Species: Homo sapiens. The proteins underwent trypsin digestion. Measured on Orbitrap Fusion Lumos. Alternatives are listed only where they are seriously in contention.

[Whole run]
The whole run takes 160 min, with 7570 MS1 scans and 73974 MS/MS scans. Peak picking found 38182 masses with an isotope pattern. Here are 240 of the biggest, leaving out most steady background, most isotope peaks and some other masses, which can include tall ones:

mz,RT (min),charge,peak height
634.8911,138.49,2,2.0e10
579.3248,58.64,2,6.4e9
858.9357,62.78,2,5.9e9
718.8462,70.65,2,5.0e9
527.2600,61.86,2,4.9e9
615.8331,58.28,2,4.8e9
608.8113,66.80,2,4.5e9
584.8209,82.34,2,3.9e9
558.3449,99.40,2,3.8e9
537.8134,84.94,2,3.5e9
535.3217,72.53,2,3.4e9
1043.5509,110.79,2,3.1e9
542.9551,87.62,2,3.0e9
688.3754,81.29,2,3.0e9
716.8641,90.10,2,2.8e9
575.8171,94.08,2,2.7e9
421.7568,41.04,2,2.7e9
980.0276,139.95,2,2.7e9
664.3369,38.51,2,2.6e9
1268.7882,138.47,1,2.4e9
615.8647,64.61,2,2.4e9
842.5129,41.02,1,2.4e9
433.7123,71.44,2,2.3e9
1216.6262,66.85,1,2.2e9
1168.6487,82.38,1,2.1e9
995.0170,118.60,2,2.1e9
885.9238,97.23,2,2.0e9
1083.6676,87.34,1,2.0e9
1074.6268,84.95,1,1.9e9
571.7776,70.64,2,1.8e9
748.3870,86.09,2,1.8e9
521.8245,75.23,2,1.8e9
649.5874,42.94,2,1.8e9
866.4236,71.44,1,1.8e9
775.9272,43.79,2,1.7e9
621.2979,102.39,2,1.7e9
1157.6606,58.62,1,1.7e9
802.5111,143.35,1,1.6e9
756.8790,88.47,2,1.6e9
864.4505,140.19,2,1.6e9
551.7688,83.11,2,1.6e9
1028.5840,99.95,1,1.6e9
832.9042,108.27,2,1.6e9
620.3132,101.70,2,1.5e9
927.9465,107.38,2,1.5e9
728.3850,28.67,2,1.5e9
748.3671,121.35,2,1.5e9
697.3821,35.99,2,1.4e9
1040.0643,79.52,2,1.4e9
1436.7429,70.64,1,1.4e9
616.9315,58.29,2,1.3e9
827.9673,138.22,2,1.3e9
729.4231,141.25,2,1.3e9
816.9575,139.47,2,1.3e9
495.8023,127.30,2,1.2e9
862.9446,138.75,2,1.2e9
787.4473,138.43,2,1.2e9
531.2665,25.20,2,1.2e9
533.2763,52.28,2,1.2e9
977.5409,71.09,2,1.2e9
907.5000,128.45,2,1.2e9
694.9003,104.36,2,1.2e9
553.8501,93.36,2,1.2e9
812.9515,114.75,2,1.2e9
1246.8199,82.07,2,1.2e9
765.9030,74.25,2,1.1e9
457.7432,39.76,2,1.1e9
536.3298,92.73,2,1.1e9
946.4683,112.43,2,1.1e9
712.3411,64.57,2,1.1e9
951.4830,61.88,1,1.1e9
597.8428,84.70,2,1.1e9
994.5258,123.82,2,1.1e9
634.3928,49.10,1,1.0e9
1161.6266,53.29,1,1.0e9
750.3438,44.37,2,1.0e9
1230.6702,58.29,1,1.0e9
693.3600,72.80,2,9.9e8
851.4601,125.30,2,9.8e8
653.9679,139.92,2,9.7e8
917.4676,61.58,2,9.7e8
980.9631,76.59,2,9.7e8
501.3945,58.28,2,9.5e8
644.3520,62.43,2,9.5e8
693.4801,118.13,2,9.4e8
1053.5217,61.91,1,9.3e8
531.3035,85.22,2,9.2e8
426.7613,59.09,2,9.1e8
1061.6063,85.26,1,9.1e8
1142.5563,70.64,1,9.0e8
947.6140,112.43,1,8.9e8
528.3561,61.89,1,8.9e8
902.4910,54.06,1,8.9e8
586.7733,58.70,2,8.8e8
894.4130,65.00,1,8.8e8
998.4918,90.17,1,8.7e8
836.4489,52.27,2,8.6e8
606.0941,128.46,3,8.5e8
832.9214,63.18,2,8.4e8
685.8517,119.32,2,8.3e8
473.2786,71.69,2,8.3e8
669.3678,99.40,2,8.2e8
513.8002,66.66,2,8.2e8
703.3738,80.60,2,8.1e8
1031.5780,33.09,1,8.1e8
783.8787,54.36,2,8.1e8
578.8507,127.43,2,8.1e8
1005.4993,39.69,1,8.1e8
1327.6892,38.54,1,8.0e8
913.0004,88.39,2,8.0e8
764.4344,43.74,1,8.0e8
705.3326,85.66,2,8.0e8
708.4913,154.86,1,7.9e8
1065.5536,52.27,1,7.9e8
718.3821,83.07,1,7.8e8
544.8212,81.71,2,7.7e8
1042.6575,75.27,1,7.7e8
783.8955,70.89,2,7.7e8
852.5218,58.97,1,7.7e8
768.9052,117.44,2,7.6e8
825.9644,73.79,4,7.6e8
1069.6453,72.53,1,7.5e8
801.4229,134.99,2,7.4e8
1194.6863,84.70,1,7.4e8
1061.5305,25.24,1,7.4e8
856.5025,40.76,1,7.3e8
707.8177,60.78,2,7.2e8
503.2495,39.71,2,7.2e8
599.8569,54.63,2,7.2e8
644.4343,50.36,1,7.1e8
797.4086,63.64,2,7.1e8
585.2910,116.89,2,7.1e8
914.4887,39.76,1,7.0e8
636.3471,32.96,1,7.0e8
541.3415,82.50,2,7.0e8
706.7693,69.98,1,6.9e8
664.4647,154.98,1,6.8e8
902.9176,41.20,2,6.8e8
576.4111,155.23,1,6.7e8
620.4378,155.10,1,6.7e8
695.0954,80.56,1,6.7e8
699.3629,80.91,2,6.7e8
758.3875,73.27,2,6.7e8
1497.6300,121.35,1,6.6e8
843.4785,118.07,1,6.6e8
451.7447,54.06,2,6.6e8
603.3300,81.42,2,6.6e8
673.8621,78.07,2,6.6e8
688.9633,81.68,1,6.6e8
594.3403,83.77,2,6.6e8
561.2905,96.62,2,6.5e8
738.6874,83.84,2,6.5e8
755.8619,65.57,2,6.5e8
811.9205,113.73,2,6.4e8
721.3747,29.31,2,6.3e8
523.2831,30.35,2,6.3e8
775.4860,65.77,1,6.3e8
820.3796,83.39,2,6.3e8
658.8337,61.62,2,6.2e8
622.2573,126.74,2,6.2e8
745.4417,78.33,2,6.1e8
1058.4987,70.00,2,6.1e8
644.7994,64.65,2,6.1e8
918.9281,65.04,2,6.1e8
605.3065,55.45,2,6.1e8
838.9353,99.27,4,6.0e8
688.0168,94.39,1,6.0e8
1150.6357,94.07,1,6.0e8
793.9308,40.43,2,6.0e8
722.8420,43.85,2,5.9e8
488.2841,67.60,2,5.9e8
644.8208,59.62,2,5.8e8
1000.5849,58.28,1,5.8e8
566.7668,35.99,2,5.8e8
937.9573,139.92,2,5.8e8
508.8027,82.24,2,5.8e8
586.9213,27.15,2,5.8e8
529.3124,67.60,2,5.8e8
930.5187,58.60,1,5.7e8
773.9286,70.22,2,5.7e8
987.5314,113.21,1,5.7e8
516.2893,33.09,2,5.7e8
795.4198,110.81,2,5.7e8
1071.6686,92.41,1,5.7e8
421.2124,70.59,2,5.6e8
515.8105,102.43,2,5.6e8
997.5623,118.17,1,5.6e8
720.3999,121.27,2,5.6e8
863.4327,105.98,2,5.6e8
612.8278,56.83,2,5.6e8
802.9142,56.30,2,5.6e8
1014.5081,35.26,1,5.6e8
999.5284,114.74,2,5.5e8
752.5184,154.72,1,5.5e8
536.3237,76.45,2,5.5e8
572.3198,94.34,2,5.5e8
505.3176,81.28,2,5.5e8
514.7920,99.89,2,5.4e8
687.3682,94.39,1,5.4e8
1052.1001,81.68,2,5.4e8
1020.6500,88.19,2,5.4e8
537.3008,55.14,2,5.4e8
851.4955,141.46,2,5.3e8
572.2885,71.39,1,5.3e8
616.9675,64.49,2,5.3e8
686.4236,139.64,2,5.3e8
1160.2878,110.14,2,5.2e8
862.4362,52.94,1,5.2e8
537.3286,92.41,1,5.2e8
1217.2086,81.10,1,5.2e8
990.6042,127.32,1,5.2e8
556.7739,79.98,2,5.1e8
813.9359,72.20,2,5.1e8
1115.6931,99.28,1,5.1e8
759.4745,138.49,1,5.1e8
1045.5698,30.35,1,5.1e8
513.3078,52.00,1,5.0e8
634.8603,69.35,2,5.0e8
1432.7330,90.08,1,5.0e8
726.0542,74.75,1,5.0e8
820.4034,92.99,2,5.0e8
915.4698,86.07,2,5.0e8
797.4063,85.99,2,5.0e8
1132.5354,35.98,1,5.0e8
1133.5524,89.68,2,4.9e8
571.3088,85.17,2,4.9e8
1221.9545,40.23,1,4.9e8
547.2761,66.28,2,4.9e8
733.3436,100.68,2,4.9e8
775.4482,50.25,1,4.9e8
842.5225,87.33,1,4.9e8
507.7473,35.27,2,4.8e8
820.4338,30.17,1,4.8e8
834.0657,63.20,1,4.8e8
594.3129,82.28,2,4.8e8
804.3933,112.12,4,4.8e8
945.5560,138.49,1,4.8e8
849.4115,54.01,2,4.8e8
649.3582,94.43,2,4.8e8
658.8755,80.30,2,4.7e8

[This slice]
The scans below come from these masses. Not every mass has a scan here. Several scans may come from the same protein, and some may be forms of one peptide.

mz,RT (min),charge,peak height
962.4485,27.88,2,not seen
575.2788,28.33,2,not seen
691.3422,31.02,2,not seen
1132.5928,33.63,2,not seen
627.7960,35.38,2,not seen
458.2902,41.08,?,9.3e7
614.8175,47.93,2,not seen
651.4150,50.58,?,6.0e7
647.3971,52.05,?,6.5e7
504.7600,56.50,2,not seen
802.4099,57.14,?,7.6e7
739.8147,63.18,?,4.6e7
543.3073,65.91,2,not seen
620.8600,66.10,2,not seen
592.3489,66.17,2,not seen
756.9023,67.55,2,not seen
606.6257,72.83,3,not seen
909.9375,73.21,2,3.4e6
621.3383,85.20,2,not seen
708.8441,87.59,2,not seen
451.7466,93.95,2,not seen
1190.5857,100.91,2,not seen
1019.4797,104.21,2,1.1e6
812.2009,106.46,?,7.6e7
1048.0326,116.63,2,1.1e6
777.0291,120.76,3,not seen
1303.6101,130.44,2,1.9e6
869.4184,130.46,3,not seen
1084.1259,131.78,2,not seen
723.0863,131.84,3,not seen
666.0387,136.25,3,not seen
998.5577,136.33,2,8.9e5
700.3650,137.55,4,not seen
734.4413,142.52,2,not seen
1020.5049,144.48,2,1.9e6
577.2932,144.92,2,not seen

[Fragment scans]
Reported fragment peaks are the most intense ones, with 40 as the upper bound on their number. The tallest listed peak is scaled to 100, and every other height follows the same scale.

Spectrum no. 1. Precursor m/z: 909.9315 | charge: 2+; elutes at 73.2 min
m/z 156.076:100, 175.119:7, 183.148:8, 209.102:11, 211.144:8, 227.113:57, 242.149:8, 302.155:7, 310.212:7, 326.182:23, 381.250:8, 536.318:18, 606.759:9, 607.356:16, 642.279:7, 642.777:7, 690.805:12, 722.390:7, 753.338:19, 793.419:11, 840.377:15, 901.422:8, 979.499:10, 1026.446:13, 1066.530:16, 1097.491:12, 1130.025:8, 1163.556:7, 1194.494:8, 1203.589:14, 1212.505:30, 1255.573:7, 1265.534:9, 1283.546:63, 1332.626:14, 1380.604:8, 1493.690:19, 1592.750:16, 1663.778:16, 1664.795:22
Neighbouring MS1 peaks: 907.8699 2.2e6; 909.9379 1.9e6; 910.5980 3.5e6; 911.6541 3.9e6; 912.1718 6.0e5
Fragment annotation: 156.076 y1; 227.113 y2; 326.182 y3; 536.318 y5; 607.356 y6; 722.390 y7; 793.419 y8; 979.499 y9; 1066.530 y10; 1203.589 y11; 1332.626 y12; 302.155 b3; 753.338 b7; 840.377 b8; 1026.446 b9; 1097.491 b10; 1212.505 b11; 606.759 b11++; 1283.546 b12; 642.279 b12++; 1380.604 b13; 690.805 b13++; 1493.690 b14; 1592.750 b15; 1663.778 b16; 209.102 y2-H2O; 1194.494 b11-H2O; 1265.534 b12-H2O; 901.422 parent-NH3++; 183.148 internal PI-CO; 211.144 internal PI; 310.212 internal PIV; 381.250 internal APIV; 642.777 b12++ isotope; 1664.795 b16 isotope
Best hit: MGLNAEHSWADAPIVAH 0.99

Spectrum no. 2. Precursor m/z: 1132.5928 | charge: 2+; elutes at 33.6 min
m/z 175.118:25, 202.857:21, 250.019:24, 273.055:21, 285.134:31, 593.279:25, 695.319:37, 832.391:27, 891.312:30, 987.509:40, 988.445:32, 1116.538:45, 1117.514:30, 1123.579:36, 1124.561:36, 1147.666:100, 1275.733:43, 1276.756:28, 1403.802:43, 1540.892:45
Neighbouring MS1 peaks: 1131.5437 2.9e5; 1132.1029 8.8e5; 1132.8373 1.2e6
Fragment annotation: 175.118 y1; 1147.666 y10; 1275.733 y11; 1403.802 y12; 1540.892 y13; 285.134 b2; 988.445 b8; 1116.538 b9; 1123.579 parent-NH3++
Best hit: HFVDSHHQKPVNAIIEHVR as its M+1 isotope 0.90

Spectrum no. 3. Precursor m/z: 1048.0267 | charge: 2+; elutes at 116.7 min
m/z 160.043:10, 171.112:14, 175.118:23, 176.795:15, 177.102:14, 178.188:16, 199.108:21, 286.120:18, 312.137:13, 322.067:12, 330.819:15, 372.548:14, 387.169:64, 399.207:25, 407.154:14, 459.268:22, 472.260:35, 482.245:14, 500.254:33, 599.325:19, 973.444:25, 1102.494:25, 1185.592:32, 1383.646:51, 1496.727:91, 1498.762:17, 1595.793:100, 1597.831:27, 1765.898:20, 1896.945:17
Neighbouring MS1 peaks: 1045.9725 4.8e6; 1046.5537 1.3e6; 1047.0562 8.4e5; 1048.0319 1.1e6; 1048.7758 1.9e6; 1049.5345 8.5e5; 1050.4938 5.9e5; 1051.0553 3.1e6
Fragment annotation: 175.118 y1; 459.268 y4; 1102.494 y9; 1383.646 y12; 1496.727 y13; 1595.793 y14; 1765.898 y16; 1896.945 y17; 199.108 b2; 387.169 b4; 500.254 b5; 599.325 b6; 312.137 b3-H2O; 482.245 b5-H2O; 171.112 a2; 472.260 a5; 286.120 internal PMG; 399.207 internal PMGI
Best hit: TPMGIVLD[-18.0106]ALEQQEEGINR 0.80; or other 0.20

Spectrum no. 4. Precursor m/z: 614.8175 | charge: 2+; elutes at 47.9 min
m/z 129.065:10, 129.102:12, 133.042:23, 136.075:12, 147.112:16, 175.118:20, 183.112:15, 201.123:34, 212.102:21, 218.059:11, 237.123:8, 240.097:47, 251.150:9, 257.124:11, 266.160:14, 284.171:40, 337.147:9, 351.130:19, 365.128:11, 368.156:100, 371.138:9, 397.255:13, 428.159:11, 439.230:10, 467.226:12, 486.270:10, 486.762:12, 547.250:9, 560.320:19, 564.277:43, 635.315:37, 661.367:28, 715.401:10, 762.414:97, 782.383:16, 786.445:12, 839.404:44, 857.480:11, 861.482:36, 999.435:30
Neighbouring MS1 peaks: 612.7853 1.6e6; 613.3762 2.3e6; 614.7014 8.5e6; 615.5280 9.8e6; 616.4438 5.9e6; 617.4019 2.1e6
Fragment annotation: 147.112 y1; 284.171 y2; 397.255 y3; 560.320 y4; 661.367 y5; 762.414 y6; 861.482 y7; 240.097 b2; 368.156 b3; 467.226 b4; 129.102 y1-H2O; 266.160 y2-H2O; 486.270 y8-H2O++; 486.762 y8-NH3++; 351.130 b3-NH3; 212.102 a2; 439.230 a4; 183.112 internal VT-H2O; 201.123 internal VT; 251.150 internal LH; 257.124 internal QQ; 136.075 Imm-Y
Best hit: [-17.0265]-QQQVTTYLHK 0.99
Apparently also in the isolation window: EVC[+57.0215]GFAPYER (2+, m/z 614.27): 175.118 y1; 564.277 y4; 635.315 y5; 782.383 y6; 839.404 y7; 999.435 y8

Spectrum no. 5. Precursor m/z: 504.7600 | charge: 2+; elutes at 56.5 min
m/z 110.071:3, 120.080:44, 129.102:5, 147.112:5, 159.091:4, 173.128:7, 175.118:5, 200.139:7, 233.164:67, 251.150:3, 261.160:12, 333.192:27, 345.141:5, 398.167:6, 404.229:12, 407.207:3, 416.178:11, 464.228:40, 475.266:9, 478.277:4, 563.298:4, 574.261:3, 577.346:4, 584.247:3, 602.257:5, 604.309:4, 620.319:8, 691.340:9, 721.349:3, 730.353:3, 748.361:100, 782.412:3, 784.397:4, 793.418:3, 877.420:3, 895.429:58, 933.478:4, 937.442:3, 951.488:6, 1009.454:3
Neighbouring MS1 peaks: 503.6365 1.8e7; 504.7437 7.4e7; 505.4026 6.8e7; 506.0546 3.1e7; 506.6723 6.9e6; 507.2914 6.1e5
Fragment annotation: 147.112 y1; 333.192 y2; 404.229 y3; 475.266 y4; 604.309 y5; 691.340 y6; 748.361 y7; 895.429 y8; 261.160 b2; 129.102 y1-H2O; 730.353 y7-H2O; 877.420 y8-H2O; 233.164 a2; 345.141 internal GSEA; 120.080 Imm-F; 159.091 Imm-W
Best hit: IFGSEAAWK 0.99
Apparently also in the isolation window: NLLHVTDTGVGMTR (3+, m/z 505.26): 175.118 y1; 407.207 y3; 464.228 y4; 478.277 b4; 563.298 y5; 577.346 b5; 620.319 y6; 793.418 b7; 937.442 y9; 951.488 b9

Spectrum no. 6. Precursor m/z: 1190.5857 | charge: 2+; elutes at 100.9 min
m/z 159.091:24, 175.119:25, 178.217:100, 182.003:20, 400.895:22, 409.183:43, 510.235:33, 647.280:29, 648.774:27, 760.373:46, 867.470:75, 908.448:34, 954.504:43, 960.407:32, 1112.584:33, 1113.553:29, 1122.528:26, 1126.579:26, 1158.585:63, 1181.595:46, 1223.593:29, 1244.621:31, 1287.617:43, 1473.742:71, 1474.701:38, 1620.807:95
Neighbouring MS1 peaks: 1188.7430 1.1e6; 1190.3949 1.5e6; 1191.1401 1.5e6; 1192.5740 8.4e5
Fragment annotation: 175.119 y1; 1158.585 y10; 1287.617 y11; 1473.742 y13; 1620.807 y14; 409.183 b4; 510.235 b5; 647.280 b6; 760.373 b7; 1113.553 y20-NH3++; 1181.595 parent-H2O++; 159.091 Imm-W
Best hit: HGVDTHLFSVESPQELAAWTR 0.90

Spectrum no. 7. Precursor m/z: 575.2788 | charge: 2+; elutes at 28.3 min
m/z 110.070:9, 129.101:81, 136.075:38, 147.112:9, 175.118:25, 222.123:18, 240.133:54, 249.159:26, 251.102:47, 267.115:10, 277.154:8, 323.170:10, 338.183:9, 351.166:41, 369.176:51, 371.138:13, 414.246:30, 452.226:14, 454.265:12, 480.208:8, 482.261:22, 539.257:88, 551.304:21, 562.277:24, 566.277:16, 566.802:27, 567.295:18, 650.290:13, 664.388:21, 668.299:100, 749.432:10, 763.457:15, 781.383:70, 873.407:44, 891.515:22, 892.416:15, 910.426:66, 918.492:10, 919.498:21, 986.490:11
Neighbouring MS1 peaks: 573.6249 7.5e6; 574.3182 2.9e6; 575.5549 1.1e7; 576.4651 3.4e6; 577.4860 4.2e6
Fragment annotation: 175.118 y1; 338.183 y2; 452.226 y3; 539.257 y4; 668.299 y5; 781.383 y6; 910.426 y7; 240.133 b2; 369.176 b3; 482.261 b4; 650.290 y5-H2O; 892.416 y7-H2O; 222.123 b2-H2O; 351.166 b3-H2O; 454.265 a4; 566.277 parent-H2O++; 136.075 Imm-Y
Best hit: [-17.0265]-QKELESNYR 0.99

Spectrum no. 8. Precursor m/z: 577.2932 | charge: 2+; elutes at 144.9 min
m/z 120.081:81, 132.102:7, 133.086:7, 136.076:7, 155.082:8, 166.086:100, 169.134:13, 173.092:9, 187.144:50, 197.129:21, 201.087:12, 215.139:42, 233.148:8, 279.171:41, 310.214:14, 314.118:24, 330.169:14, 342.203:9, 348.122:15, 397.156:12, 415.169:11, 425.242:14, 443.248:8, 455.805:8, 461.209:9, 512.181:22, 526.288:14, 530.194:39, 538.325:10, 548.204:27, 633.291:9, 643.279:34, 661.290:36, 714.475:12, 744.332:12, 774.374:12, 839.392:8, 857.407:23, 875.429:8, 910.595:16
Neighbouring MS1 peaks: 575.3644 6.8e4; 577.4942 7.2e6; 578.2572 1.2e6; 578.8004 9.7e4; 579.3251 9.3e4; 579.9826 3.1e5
Fragment annotation: 166.086 y1; 279.171 y2; 201.087 b2; 548.204 b5; 661.290 b6; 774.374 b7; 875.429 b8; 314.118 b3-H2O; 415.169 b4-H2O; 530.194 b5-H2O; 643.279 b6-H2O; 857.407 b8-H2O; 173.092 a2; 633.291 a6; 187.144 internal IT-CO; 197.129 internal IT-H2O; 215.139 internal IT; 330.169 internal TDI; 342.203 internal DII; 348.122 internal MTD; 461.209 internal MTDI; 120.081 Imm-F
Best hit: EAMTDIITLF 0.99

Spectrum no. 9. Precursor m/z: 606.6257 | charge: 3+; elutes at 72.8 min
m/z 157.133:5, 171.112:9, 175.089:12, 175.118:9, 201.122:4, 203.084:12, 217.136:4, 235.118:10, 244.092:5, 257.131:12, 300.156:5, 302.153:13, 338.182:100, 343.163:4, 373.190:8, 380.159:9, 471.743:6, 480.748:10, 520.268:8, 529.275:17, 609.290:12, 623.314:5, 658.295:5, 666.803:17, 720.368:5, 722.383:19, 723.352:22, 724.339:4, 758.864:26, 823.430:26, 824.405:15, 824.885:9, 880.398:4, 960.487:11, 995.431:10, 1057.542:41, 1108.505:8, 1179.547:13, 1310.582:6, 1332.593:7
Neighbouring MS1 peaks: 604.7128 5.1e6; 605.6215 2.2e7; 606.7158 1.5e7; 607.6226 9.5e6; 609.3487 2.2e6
Fragment annotation: 175.118 y1; 338.182 y2; 722.383 y6; 823.430 y7; 960.487 y8; 480.748 y8++; 1057.542 y9; 529.275 y9++; 609.290 y10++; 1332.593 y11; 666.803 y11++; 723.352 y12++; 758.864 y13++; 171.112 b2; 302.153 b3; 373.190 b4; 471.743 y8-H2O++; 520.268 y9-H2O++; 658.295 y11-NH3++; 175.089 internal MA-CO; 203.084 internal MA; 235.118 internal PH; 300.156 internal AID
Best hit: GLMAIDC[+57.0215]PHTGIVDYR 0.99

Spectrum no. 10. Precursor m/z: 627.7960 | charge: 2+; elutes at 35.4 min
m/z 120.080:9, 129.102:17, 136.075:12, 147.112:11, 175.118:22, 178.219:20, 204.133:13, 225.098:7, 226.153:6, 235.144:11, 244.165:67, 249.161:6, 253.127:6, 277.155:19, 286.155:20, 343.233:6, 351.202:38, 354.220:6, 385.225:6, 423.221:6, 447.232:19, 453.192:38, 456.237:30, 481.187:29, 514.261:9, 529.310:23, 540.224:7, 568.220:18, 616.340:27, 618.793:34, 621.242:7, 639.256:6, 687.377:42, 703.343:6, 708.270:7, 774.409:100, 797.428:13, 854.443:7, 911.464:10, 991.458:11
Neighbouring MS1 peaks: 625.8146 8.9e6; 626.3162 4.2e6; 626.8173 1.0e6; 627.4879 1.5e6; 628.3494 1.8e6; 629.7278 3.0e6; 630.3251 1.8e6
Fragment annotation: 175.118 y1; 529.310 y5; 616.340 y6; 687.377 y7; 774.409 y8; 911.464 y9; 456.237 y9++; 481.187 b4; 568.220 b5; 639.256 b6; 447.232 y9-H2O++; 621.242 b6-H2O; 708.270 b7-H2O; 453.192 a4; 540.224 a5; 618.793 parent-H2O++; 225.098 internal HS
Best hit: C[+39.9949]SLHSASPASVR 0.70; or other 0.30

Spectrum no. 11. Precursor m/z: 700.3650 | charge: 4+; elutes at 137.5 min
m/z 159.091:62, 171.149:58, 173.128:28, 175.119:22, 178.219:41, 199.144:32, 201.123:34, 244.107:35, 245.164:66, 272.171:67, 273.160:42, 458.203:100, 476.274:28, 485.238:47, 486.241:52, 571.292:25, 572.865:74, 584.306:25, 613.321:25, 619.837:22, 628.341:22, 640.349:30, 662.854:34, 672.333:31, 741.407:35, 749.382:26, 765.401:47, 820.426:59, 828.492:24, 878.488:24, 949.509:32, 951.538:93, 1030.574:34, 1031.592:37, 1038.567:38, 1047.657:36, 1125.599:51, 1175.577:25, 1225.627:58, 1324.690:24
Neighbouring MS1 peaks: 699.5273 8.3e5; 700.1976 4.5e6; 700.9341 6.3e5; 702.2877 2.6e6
Fragment annotation: 175.119 y1; 272.171 y2; 628.341 y5; 765.401 y6; 878.488 y7; 949.509 y8; 1225.627 y10; 613.321 y10++; 1324.690 y11; 662.854 y11++; 199.144 b2; 820.426 b8; 1175.577 b11; 171.149 a2
Best hit: VVEIAHGNPEEVTVVFEALHNLEPR 0.90

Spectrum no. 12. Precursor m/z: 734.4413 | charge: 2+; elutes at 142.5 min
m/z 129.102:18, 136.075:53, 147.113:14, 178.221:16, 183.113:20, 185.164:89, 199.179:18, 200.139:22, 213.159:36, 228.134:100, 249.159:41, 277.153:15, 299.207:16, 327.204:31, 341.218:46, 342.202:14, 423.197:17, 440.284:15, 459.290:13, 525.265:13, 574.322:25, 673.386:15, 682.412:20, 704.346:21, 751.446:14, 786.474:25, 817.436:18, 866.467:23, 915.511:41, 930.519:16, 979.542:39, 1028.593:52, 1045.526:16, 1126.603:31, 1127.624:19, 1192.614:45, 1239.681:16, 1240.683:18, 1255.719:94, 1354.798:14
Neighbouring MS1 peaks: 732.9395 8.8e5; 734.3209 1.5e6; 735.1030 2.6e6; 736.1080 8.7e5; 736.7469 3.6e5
Fragment annotation: 147.113 y1; 459.290 y4; 574.322 y5; 673.386 y6; 786.474 y7; 915.511 y8; 1028.593 y9; 1255.719 y12; 1354.798 y13; 213.159 b2; 327.204 b4; 440.284 b5; 682.412 b7; 129.102 y1-H2O; 200.139 y2-H2O; 185.164 a2; 299.207 a4; 228.134 internal GGL; 341.218 internal GGLI; 342.202 internal ELV
Best hit: IVGGLIELVDQLAK 0.99

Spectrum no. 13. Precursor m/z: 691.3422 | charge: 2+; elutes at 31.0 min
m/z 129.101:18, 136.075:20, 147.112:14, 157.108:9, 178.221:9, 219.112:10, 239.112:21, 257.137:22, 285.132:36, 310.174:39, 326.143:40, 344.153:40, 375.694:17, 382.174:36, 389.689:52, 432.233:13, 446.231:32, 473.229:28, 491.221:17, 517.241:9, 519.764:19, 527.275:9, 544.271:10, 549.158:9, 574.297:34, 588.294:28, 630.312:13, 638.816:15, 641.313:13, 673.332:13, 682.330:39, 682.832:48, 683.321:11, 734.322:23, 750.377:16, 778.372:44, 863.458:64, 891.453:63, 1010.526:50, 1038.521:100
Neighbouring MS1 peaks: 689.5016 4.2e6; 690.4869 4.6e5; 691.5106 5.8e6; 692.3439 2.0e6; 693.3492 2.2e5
Fragment annotation: 344.153 y3; 491.221 y4; 527.275 b4; 641.313 b5; 778.372 b6; 389.689 b6++; 891.453 b7; 446.231 b7++; 1038.521 b8; 519.764 b8++; 588.294 b9++; 638.816 b10++; 326.143 y3-H2O; 750.377 a6; 863.458 a7; 1010.526 a8; 682.330 parent-H2O++; 239.112 internal HT; 257.137 internal FH-CO; 285.132 internal FH; 682.832 parent-H2O++ isotope
Best hit: RLPC[+57.0215]NHIFHTS 0.99

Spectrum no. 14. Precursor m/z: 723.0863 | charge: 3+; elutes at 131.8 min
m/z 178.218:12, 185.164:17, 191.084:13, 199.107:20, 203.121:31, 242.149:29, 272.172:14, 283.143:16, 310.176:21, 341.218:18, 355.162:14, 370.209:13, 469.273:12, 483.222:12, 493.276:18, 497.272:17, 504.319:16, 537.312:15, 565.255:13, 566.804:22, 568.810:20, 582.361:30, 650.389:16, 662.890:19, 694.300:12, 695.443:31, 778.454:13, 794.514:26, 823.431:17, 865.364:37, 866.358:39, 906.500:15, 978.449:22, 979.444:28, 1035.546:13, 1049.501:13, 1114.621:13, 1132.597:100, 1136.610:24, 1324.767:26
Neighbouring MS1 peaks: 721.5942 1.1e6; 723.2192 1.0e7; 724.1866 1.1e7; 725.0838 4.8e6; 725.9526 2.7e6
Fragment annotation: 310.176 y2; 650.389 y5; 778.454 y6; 906.500 y7; 1035.546 y8; 1132.597 y9; 566.804 y9++; 341.218 b3; 469.273 b4; 582.361 b5; 695.443 b6; 794.514 b7; 185.164 a2; 242.149 internal LQ; 355.162 internal QPE; 370.209 internal LQQ; 483.222 internal QPEQ
Best hit: VLQQLLVLQPEQQLNIYK 0.99

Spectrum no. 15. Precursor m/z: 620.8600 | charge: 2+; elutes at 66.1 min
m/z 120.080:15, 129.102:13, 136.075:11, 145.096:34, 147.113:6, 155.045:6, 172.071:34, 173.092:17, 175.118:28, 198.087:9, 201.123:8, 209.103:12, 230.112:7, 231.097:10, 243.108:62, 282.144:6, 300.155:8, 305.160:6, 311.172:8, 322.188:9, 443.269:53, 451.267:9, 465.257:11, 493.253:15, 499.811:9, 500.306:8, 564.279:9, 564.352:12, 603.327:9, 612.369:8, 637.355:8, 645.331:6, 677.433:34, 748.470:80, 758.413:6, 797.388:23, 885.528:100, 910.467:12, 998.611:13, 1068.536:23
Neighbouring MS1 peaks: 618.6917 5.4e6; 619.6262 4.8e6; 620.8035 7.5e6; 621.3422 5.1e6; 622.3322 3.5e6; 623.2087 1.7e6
Fragment annotation: 175.118 y1; 451.267 y3; 564.352 y4; 677.433 y5; 748.470 y6; 885.528 y7; 443.269 y7++; 998.611 y8; 499.811 y8++; 172.071 b2; 243.108 b3; 493.253 b5; 155.045 b2-NH3; 465.257 a5; 209.103 internal HA; 322.188 internal AIH; 136.075 Imm-Y
Best hit: GNAIHAILLYR 0.99

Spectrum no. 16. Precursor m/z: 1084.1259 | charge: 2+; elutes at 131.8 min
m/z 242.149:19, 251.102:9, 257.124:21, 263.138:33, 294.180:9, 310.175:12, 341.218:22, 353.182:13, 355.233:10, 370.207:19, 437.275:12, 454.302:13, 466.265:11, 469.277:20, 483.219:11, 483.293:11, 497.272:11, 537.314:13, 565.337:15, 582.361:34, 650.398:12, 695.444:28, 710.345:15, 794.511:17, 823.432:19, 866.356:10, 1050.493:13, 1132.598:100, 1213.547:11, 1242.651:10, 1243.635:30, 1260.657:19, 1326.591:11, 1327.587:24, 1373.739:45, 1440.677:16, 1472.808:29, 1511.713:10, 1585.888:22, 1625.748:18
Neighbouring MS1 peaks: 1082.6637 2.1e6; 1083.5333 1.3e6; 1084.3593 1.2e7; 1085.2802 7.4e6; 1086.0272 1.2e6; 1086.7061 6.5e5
The same neutral mass as scan 14, at another charge and at about the same time. Recurring here: scan 14's b3, b4, b5, b6, b7, y2 and y9.
Fragment annotation: 310.175 y2; 1132.598 y9; 1260.657 y10; 1373.739 y11; 1472.808 y12; 1585.888 y13; 341.218 b3; 469.277 b4; 582.361 b5; 695.444 b6; 794.511 b7; 1242.651 y10-H2O; 1243.635 y10-NH3; 565.337 b5-NH3; 242.149 internal LQ; 257.124 internal QQ; 355.233 internal QLL; 370.207 internal LQQ; 454.302 internal QLLV; 483.219 internal QPEQ; 483.293 internal LQQL; 710.345 internal PEQQLN
Best hit: VLQQLLVLQPEQQLNIYK 0.99

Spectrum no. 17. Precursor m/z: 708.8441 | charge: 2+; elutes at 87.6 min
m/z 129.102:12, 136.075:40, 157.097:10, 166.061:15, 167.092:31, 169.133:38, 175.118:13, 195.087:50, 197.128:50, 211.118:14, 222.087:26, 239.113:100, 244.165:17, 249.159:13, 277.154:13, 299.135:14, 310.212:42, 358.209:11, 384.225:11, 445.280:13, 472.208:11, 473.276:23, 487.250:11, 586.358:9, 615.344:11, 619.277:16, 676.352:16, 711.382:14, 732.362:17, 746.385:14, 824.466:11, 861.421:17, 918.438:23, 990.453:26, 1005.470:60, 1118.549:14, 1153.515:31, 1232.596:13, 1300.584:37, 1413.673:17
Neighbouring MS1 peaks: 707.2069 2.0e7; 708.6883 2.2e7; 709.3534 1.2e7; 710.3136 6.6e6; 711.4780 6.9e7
Fragment annotation: 175.118 y1; 472.208 y3; 619.277 y4; 732.362 y5; 918.438 y6; 1005.470 y7; 1118.549 y8; 1232.596 y9; 299.135 b3; 157.097 a2; 711.382 internal PNISWL
Best hit: SPNISWLFHC[+57.0215]R 0.99

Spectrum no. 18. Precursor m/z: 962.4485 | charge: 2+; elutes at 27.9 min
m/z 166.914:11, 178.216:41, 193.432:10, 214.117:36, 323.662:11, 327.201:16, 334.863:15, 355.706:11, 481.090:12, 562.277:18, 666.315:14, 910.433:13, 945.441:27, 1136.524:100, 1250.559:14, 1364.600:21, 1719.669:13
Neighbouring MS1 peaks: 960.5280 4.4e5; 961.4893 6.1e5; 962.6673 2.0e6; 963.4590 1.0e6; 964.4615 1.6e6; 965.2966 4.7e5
Fragment annotation: none
Best hit: unassigned

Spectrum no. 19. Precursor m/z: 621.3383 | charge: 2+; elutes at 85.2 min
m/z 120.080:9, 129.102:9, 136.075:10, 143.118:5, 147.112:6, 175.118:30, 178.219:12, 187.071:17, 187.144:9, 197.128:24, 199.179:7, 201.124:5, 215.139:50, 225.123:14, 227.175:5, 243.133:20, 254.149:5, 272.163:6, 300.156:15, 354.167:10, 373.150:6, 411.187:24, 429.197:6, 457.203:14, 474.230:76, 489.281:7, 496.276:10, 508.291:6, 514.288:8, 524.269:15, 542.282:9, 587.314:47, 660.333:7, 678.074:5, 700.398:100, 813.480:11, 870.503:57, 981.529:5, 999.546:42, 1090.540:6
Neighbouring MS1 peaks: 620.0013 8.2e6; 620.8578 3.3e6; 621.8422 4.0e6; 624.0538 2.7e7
Fragment annotation: 175.118 y1; 474.230 y4; 587.314 y5; 700.398 y6; 813.480 y7; 870.503 y8; 999.546 y9; 243.133 b2; 429.197 b4; 542.282 b5; 457.203 y4-NH3; 981.529 y9-H2O; 225.123 b2-H2O; 354.167 b3-H2O; 411.187 b4-H2O; 524.269 b5-H2O; 215.139 a2; 514.288 a5; 187.071 internal EG; 199.179 internal IL-CO; 227.175 internal IL; 300.156 internal LEG
Best hit: ELEGILLPSDR 0.99

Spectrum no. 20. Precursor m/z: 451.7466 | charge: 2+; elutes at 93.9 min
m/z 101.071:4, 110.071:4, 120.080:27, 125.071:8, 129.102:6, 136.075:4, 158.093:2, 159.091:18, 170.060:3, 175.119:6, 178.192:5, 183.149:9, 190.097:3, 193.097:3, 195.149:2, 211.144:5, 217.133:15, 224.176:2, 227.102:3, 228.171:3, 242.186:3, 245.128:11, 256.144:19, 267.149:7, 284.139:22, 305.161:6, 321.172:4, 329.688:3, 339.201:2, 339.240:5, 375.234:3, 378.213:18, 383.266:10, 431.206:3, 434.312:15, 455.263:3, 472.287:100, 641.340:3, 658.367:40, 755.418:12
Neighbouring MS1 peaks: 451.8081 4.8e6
Fragment annotation: 175.119 y1; 375.234 y3; 472.287 y4; 658.367 y5; 329.688 y5++; 755.418 y6; 378.213 y6++; 245.128 b2; 431.206 b3; 158.093 y1-NH3; 455.263 y4-NH3; 641.340 y5-NH3; 321.172 y5-NH3++; 217.133 a2; 256.144 internal PW-CO; 284.139 internal PW; 120.080 Imm-F; 159.091 Imm-W
Best hit: FPWPSLR 0.99

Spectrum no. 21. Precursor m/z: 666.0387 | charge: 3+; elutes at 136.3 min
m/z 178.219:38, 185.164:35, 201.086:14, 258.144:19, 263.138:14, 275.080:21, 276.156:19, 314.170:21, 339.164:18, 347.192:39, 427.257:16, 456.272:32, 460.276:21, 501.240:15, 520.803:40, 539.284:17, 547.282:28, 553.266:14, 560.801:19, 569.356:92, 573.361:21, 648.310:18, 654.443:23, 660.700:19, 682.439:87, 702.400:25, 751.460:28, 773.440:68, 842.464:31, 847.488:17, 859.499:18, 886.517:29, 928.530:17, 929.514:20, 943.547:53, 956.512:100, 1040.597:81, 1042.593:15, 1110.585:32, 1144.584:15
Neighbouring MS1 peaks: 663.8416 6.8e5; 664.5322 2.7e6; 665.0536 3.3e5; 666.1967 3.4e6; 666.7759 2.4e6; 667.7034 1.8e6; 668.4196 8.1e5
Fragment annotation: 276.156 y2; 347.192 y3; 460.276 y4; 573.361 y5; 702.400 y6; 773.440 y7; 886.517 y8; 943.547 y9; 1040.597 y10; 520.803 y10++; 456.272 b3; 569.356 b4; 682.439 b5; 842.464 b6; 956.512 b7; 1110.585 b9; 258.144 y2-H2O; 547.282 b9-NH3++; 654.443 a5; 201.086 internal AE; 275.080 internal C[+57.0215]N; 314.170 internal LAE; 427.257 internal LAEL
Best hit: RWLLLC[+57.0215]NPGLAELIAEK 0.99

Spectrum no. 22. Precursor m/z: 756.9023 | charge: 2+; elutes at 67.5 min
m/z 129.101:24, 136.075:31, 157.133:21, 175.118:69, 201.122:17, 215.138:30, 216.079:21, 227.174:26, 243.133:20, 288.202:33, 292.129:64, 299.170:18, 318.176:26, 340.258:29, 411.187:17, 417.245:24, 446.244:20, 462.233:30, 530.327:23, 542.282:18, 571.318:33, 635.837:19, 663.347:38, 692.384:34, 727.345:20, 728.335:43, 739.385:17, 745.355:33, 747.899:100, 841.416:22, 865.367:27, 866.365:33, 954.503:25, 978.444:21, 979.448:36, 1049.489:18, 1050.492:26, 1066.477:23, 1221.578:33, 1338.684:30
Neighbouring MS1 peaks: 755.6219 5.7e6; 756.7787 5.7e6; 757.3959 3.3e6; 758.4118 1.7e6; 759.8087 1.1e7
Relative to scan 19, the neutral mass is about 271.13 Da heavier. The peaks in common include that scan's b2, b5 and y1. Shifted by that mass: scan 19's y4 to 745.355 (y6 here).
Fragment annotation: 175.118 y1; 446.244 y3; 745.355 y6; 571.318 y10++; 635.837 y11++; 692.384 y12++; 243.133 b2; 542.282 b5; 1338.684 b12; 727.345 y6-H2O; 728.335 y6-NH3; 841.416 y7-NH3; 954.503 y8-NH3; 411.187 b4-H2O; 215.138 a2; 747.899 parent-H2O++; 227.174 internal IL; 340.258 internal ILL
Best hit: ELEGILLPSDRDR 0.99

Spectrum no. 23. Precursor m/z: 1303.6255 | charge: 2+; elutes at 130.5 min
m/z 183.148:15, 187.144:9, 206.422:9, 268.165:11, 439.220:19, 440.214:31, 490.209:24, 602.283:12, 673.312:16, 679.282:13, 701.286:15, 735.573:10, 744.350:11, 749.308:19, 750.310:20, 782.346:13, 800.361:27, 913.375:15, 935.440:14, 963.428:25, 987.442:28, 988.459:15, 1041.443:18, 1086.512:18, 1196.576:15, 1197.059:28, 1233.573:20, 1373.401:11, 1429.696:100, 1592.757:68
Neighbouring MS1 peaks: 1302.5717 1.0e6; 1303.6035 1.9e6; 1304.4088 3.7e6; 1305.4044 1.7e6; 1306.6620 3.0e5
Fragment annotation: 439.220 y3; 602.283 y4; 673.312 y5; 744.350 y6; 987.442 y8; 1086.512 y9; 1233.573 y10; 1429.696 y12; 1592.757 y13; 1196.576 y21++; 187.144 a2; 268.165 internal PLG; 440.214 internal PLGGD
Best hit: TIPLGGDC[+57.0215]TVYPVFVNEAAYYEK 0.90

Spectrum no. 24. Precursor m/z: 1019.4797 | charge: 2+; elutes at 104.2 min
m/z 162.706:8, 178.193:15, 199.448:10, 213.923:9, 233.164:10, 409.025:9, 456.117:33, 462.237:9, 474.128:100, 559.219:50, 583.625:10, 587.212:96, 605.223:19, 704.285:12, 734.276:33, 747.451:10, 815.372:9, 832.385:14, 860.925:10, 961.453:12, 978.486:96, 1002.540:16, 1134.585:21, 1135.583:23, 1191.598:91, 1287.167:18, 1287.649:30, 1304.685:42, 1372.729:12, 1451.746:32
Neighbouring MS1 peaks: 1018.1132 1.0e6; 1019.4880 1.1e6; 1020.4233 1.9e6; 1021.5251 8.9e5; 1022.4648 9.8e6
Fragment annotation: 978.486 y8; 1134.585 y10; 1191.598 y11; 1304.685 y12; 1451.746 y13; 474.128 b4; 587.212 b5; 734.276 b6; 961.453 y8-NH3; 1287.649 y12-NH3; 456.117 b4-H2O; 559.219 a5; 605.223 internal PNYDD; 704.285 internal PNYDDV; 1135.583 y10 isotope
Best hit: C[+57.0215]N[-17.0265]TDIFIGGVPNYDDVKK 0.40; or other 0.60

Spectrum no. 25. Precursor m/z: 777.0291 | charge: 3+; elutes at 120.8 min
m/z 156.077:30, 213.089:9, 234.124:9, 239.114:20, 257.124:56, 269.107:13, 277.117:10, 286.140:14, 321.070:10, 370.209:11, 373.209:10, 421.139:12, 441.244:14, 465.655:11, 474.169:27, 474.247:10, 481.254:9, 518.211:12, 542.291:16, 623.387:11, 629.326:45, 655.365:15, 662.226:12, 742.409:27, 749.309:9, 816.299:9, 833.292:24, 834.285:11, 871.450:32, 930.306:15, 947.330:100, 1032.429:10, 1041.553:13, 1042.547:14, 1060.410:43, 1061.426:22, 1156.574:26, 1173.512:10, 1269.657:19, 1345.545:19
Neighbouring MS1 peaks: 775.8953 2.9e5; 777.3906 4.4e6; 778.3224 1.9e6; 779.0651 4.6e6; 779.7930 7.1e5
Fragment annotation: 156.077 y1; 257.124 y2; 370.209 y3; 441.244 y4; 542.291 y5; 629.326 y6; 742.409 y7; 871.450 y8; 1041.553 y10; 1156.574 y11; 1269.657 y12; 269.107 b2; 662.226 b5; 833.292 b7; 947.330 b8; 474.169 b8++; 1060.410 b9; 1173.512 b10; 1345.545 b12; 239.114 y2-H2O; 930.306 b8-NH3; 465.655 b8-NH3++; 286.140 internal LDG; 373.209 internal LSTA
Best hit: MHDYDGNNLLDGLELSTAITH 0.99

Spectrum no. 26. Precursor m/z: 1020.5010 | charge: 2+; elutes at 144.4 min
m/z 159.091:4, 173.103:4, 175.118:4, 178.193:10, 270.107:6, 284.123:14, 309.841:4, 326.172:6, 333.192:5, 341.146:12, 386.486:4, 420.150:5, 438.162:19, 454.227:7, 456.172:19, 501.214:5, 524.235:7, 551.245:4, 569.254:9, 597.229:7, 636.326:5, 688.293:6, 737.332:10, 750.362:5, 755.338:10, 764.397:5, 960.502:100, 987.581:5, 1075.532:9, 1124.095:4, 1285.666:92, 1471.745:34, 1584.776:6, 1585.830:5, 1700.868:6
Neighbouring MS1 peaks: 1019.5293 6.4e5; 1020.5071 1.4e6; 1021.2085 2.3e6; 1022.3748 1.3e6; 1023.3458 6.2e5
Fragment annotation: 175.118 y1; 636.326 y5; 750.362 y6; 960.502 y8; 1075.532 y9; 1285.666 y11; 1471.745 y12; 270.107 b3; 341.146 b4; 456.172 b5; 569.254 b6; 755.338 b7; 438.162 b5-H2O; 551.245 b6-H2O; 737.332 b7-H2O; 284.123 internal PAD; 326.172 internal PLD; 159.091 Imm-W
Best hit: DGPADIWPLDPLNGAWFR 0.99

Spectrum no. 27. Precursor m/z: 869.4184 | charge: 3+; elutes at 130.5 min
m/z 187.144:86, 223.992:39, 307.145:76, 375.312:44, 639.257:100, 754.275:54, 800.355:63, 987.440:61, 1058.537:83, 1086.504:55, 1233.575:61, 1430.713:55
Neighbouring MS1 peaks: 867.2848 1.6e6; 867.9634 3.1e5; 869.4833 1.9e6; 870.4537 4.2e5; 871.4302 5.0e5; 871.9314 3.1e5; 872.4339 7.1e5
The same neutral mass as scan 23, at another charge and at about the same time. Recurring here: scan 23's y8, y9 and y10.
Fragment annotation: 987.440 y8; 1086.504 y9; 1233.575 y10; 187.144 a2
Best hit: TIPLGGDC[+57.0215]TVYPVFVNEAAYYEK 0.60; or other 0.40

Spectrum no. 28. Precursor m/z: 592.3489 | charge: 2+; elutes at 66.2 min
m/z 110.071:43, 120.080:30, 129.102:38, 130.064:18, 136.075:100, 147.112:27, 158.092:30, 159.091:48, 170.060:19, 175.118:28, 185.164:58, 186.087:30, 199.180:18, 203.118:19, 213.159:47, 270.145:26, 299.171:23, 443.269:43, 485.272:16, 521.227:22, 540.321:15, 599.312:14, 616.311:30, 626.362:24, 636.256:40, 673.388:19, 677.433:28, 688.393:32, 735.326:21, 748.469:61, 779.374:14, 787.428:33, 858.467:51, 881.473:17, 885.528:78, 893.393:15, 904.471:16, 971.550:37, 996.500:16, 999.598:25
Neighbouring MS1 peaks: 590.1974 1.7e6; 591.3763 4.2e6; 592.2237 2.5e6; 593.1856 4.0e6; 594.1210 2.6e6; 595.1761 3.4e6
Against scan 15, the neutral mass is about 57.02 Da lighter. Recurring here: that scan's y1, y5, y6, y7 and y7++. Shifted by that mass: scan 15's b3 to 186.087 (b2 here).
Fragment annotation: 175.118 y1; 677.433 y5; 748.469 y6; 885.528 y7; 443.269 y7++; 186.087 b2; 299.171 b3; 158.092 a2; 110.071 Imm-H; 136.075 Imm-Y
Best hit: NAIHAILLYR 0.99

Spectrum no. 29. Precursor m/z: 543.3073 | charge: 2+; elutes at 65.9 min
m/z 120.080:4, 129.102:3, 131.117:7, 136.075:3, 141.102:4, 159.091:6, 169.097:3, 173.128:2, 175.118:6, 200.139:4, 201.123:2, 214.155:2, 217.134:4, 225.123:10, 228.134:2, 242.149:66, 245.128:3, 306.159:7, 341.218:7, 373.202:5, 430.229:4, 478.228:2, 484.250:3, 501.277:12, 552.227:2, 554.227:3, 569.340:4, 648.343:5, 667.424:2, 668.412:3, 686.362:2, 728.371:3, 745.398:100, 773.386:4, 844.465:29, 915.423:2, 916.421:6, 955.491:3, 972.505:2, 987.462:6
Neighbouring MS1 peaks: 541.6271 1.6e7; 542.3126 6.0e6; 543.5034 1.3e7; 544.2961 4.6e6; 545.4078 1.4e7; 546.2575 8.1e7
Fragment annotation: 175.118 y1; 501.277 y4; 648.343 y5; 745.398 y6; 373.202 y6++; 844.465 y7; 242.149 b2; 341.218 b3; 484.250 y4-NH3; 728.371 y6-NH3; 955.491 y8-NH3; 225.123 b2-NH3; 214.155 a2; 200.139 internal QV-CO; 217.134 internal PF-CO; 228.134 internal QV; 245.128 internal PF; 120.080 Imm-F
Best hit: IQVPFPTQR 0.99

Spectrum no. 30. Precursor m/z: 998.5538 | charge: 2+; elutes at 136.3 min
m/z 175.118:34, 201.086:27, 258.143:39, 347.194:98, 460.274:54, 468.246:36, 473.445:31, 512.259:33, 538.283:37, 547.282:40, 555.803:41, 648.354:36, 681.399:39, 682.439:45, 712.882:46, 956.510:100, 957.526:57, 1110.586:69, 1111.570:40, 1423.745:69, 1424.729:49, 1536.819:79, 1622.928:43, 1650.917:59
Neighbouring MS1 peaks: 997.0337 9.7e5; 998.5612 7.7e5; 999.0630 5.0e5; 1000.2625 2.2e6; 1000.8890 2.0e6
The same neutral mass as scan 21, at another charge and at about the same time. The peaks in common include that scan's b5, b7, b9, y3 and y4.
Fragment annotation: 347.194 y3; 460.274 y4; 682.439 b5; 956.510 b7; 1110.586 b9; 555.803 b9++; 1423.745 b12; 1536.819 b13; 258.143 y2-H2O; 547.282 b9-NH3++; 201.086 internal AE; 468.246 internal PGLAE
Best hit: RWLLLC[+57.0215]NPGLAELIAEK 0.90

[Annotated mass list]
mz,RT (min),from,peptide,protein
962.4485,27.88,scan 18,unknown,-
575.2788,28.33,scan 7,[-17.0265]-QKELESNYR,OS9
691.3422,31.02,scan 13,RLPC[+57.0215]NHIFHTS,SYVN1
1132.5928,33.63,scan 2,HFVDSHHQKPVNAIIEHVR as its M+1 isotope,SND1
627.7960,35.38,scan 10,C[+39.9949]SLHSASPASVR (uncertain),"NHSL3, if the peptide is right"
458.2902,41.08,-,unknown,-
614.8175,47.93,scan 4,[-17.0265]-QQQVTTYLHK,POMT2
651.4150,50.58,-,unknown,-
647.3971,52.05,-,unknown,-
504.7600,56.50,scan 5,IFGSEAAWK,ACADVL
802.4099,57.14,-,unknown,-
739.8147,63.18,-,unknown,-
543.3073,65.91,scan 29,IQVPFPTQR,AMFR
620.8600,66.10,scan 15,GNAIHAILLYR,CPT1A
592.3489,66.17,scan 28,NAIHAILLYR,CPT1A
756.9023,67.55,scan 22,ELEGILLPSDRDR,OS9
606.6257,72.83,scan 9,GLMAIDC[+57.0215]PHTGIVDYR,L2HGDH
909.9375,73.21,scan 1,MGLNAEHSWADAPIVAH,CPT1A
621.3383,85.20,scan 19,ELEGILLPSDR,OS9
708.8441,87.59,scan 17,SPNISWLFHC[+57.0215]R,SYVN1
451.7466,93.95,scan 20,FPWPSLR,AMFR
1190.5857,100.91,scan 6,HGVDTHLFSVESPQELAAWTR,SNTA1
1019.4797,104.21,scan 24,C[+57.0215]N[-17.0265]TDIFIGGVPNYDDVKK (only a guess),"EGFLAM, if the peptide is right"
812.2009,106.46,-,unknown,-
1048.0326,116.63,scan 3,TPMGIVLD[-18.0106]ALEQQEEGINR (uncertain),"ARL6IP5, if the peptide is right"
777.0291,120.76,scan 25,MHDYDGNNLLDGLELSTAITH,MCFD2
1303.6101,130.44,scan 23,TIPLGGDC[+57.0215]TVYPVFVNEAAYYEK,ASPA
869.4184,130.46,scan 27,TIPLGGDC[+57.0215]TVYPVFVNEAAYYEK (uncertain),"ASPA, if the peptide is right"
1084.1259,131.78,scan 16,VLQQLLVLQPEQQLNIYK,CDS1
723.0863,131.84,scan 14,VLQQLLVLQPEQQLNIYK,CDS1
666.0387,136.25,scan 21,RWLLLC[+57.0215]NPGLAELIAEK,PYGL
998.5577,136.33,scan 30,RWLLLC[+57.0215]NPGLAELIAEK,PYGL
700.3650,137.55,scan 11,VVEIAHGNPEEVTVVFEALHNLEPR,ITGA9
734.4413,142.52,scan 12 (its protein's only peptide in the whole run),IVGGLIELVDQLAK,IFT20 (rests on one peptide)
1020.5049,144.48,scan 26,DGPADIWPLDPLNGAWFR,NAAA
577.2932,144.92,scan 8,EAMTDIITLF,CPT1A

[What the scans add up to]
- Scans 1, 8, 15 and 28: 4 peptides of Carnitine O-palmitoyltransferase 1, liver isoform (CPT1A, P50416). These scans cover residues 273-283, 467-483 and 756-765 of its 773 residues.
- Scans 7, 19 and 22: 3 peptides of Protein OS-9 (OS9, Q13438). These scans cover residues 439-451 and 640-648 of its 667 residues.
- Scans 13 and 17: 2 peptides of E3 ubiquitin-protein ligase synoviolin (SYVN1, Q86TM6). These scans cover residues 130-140 and 304-314 of its 617 residues.
- Scans 20 and 29: 2 peptides of E3 ubiquitin-protein ligase AMFR (AMFR, Q9UKV5). These scans cover residues 9-15 and 498-506 of its 643 residues.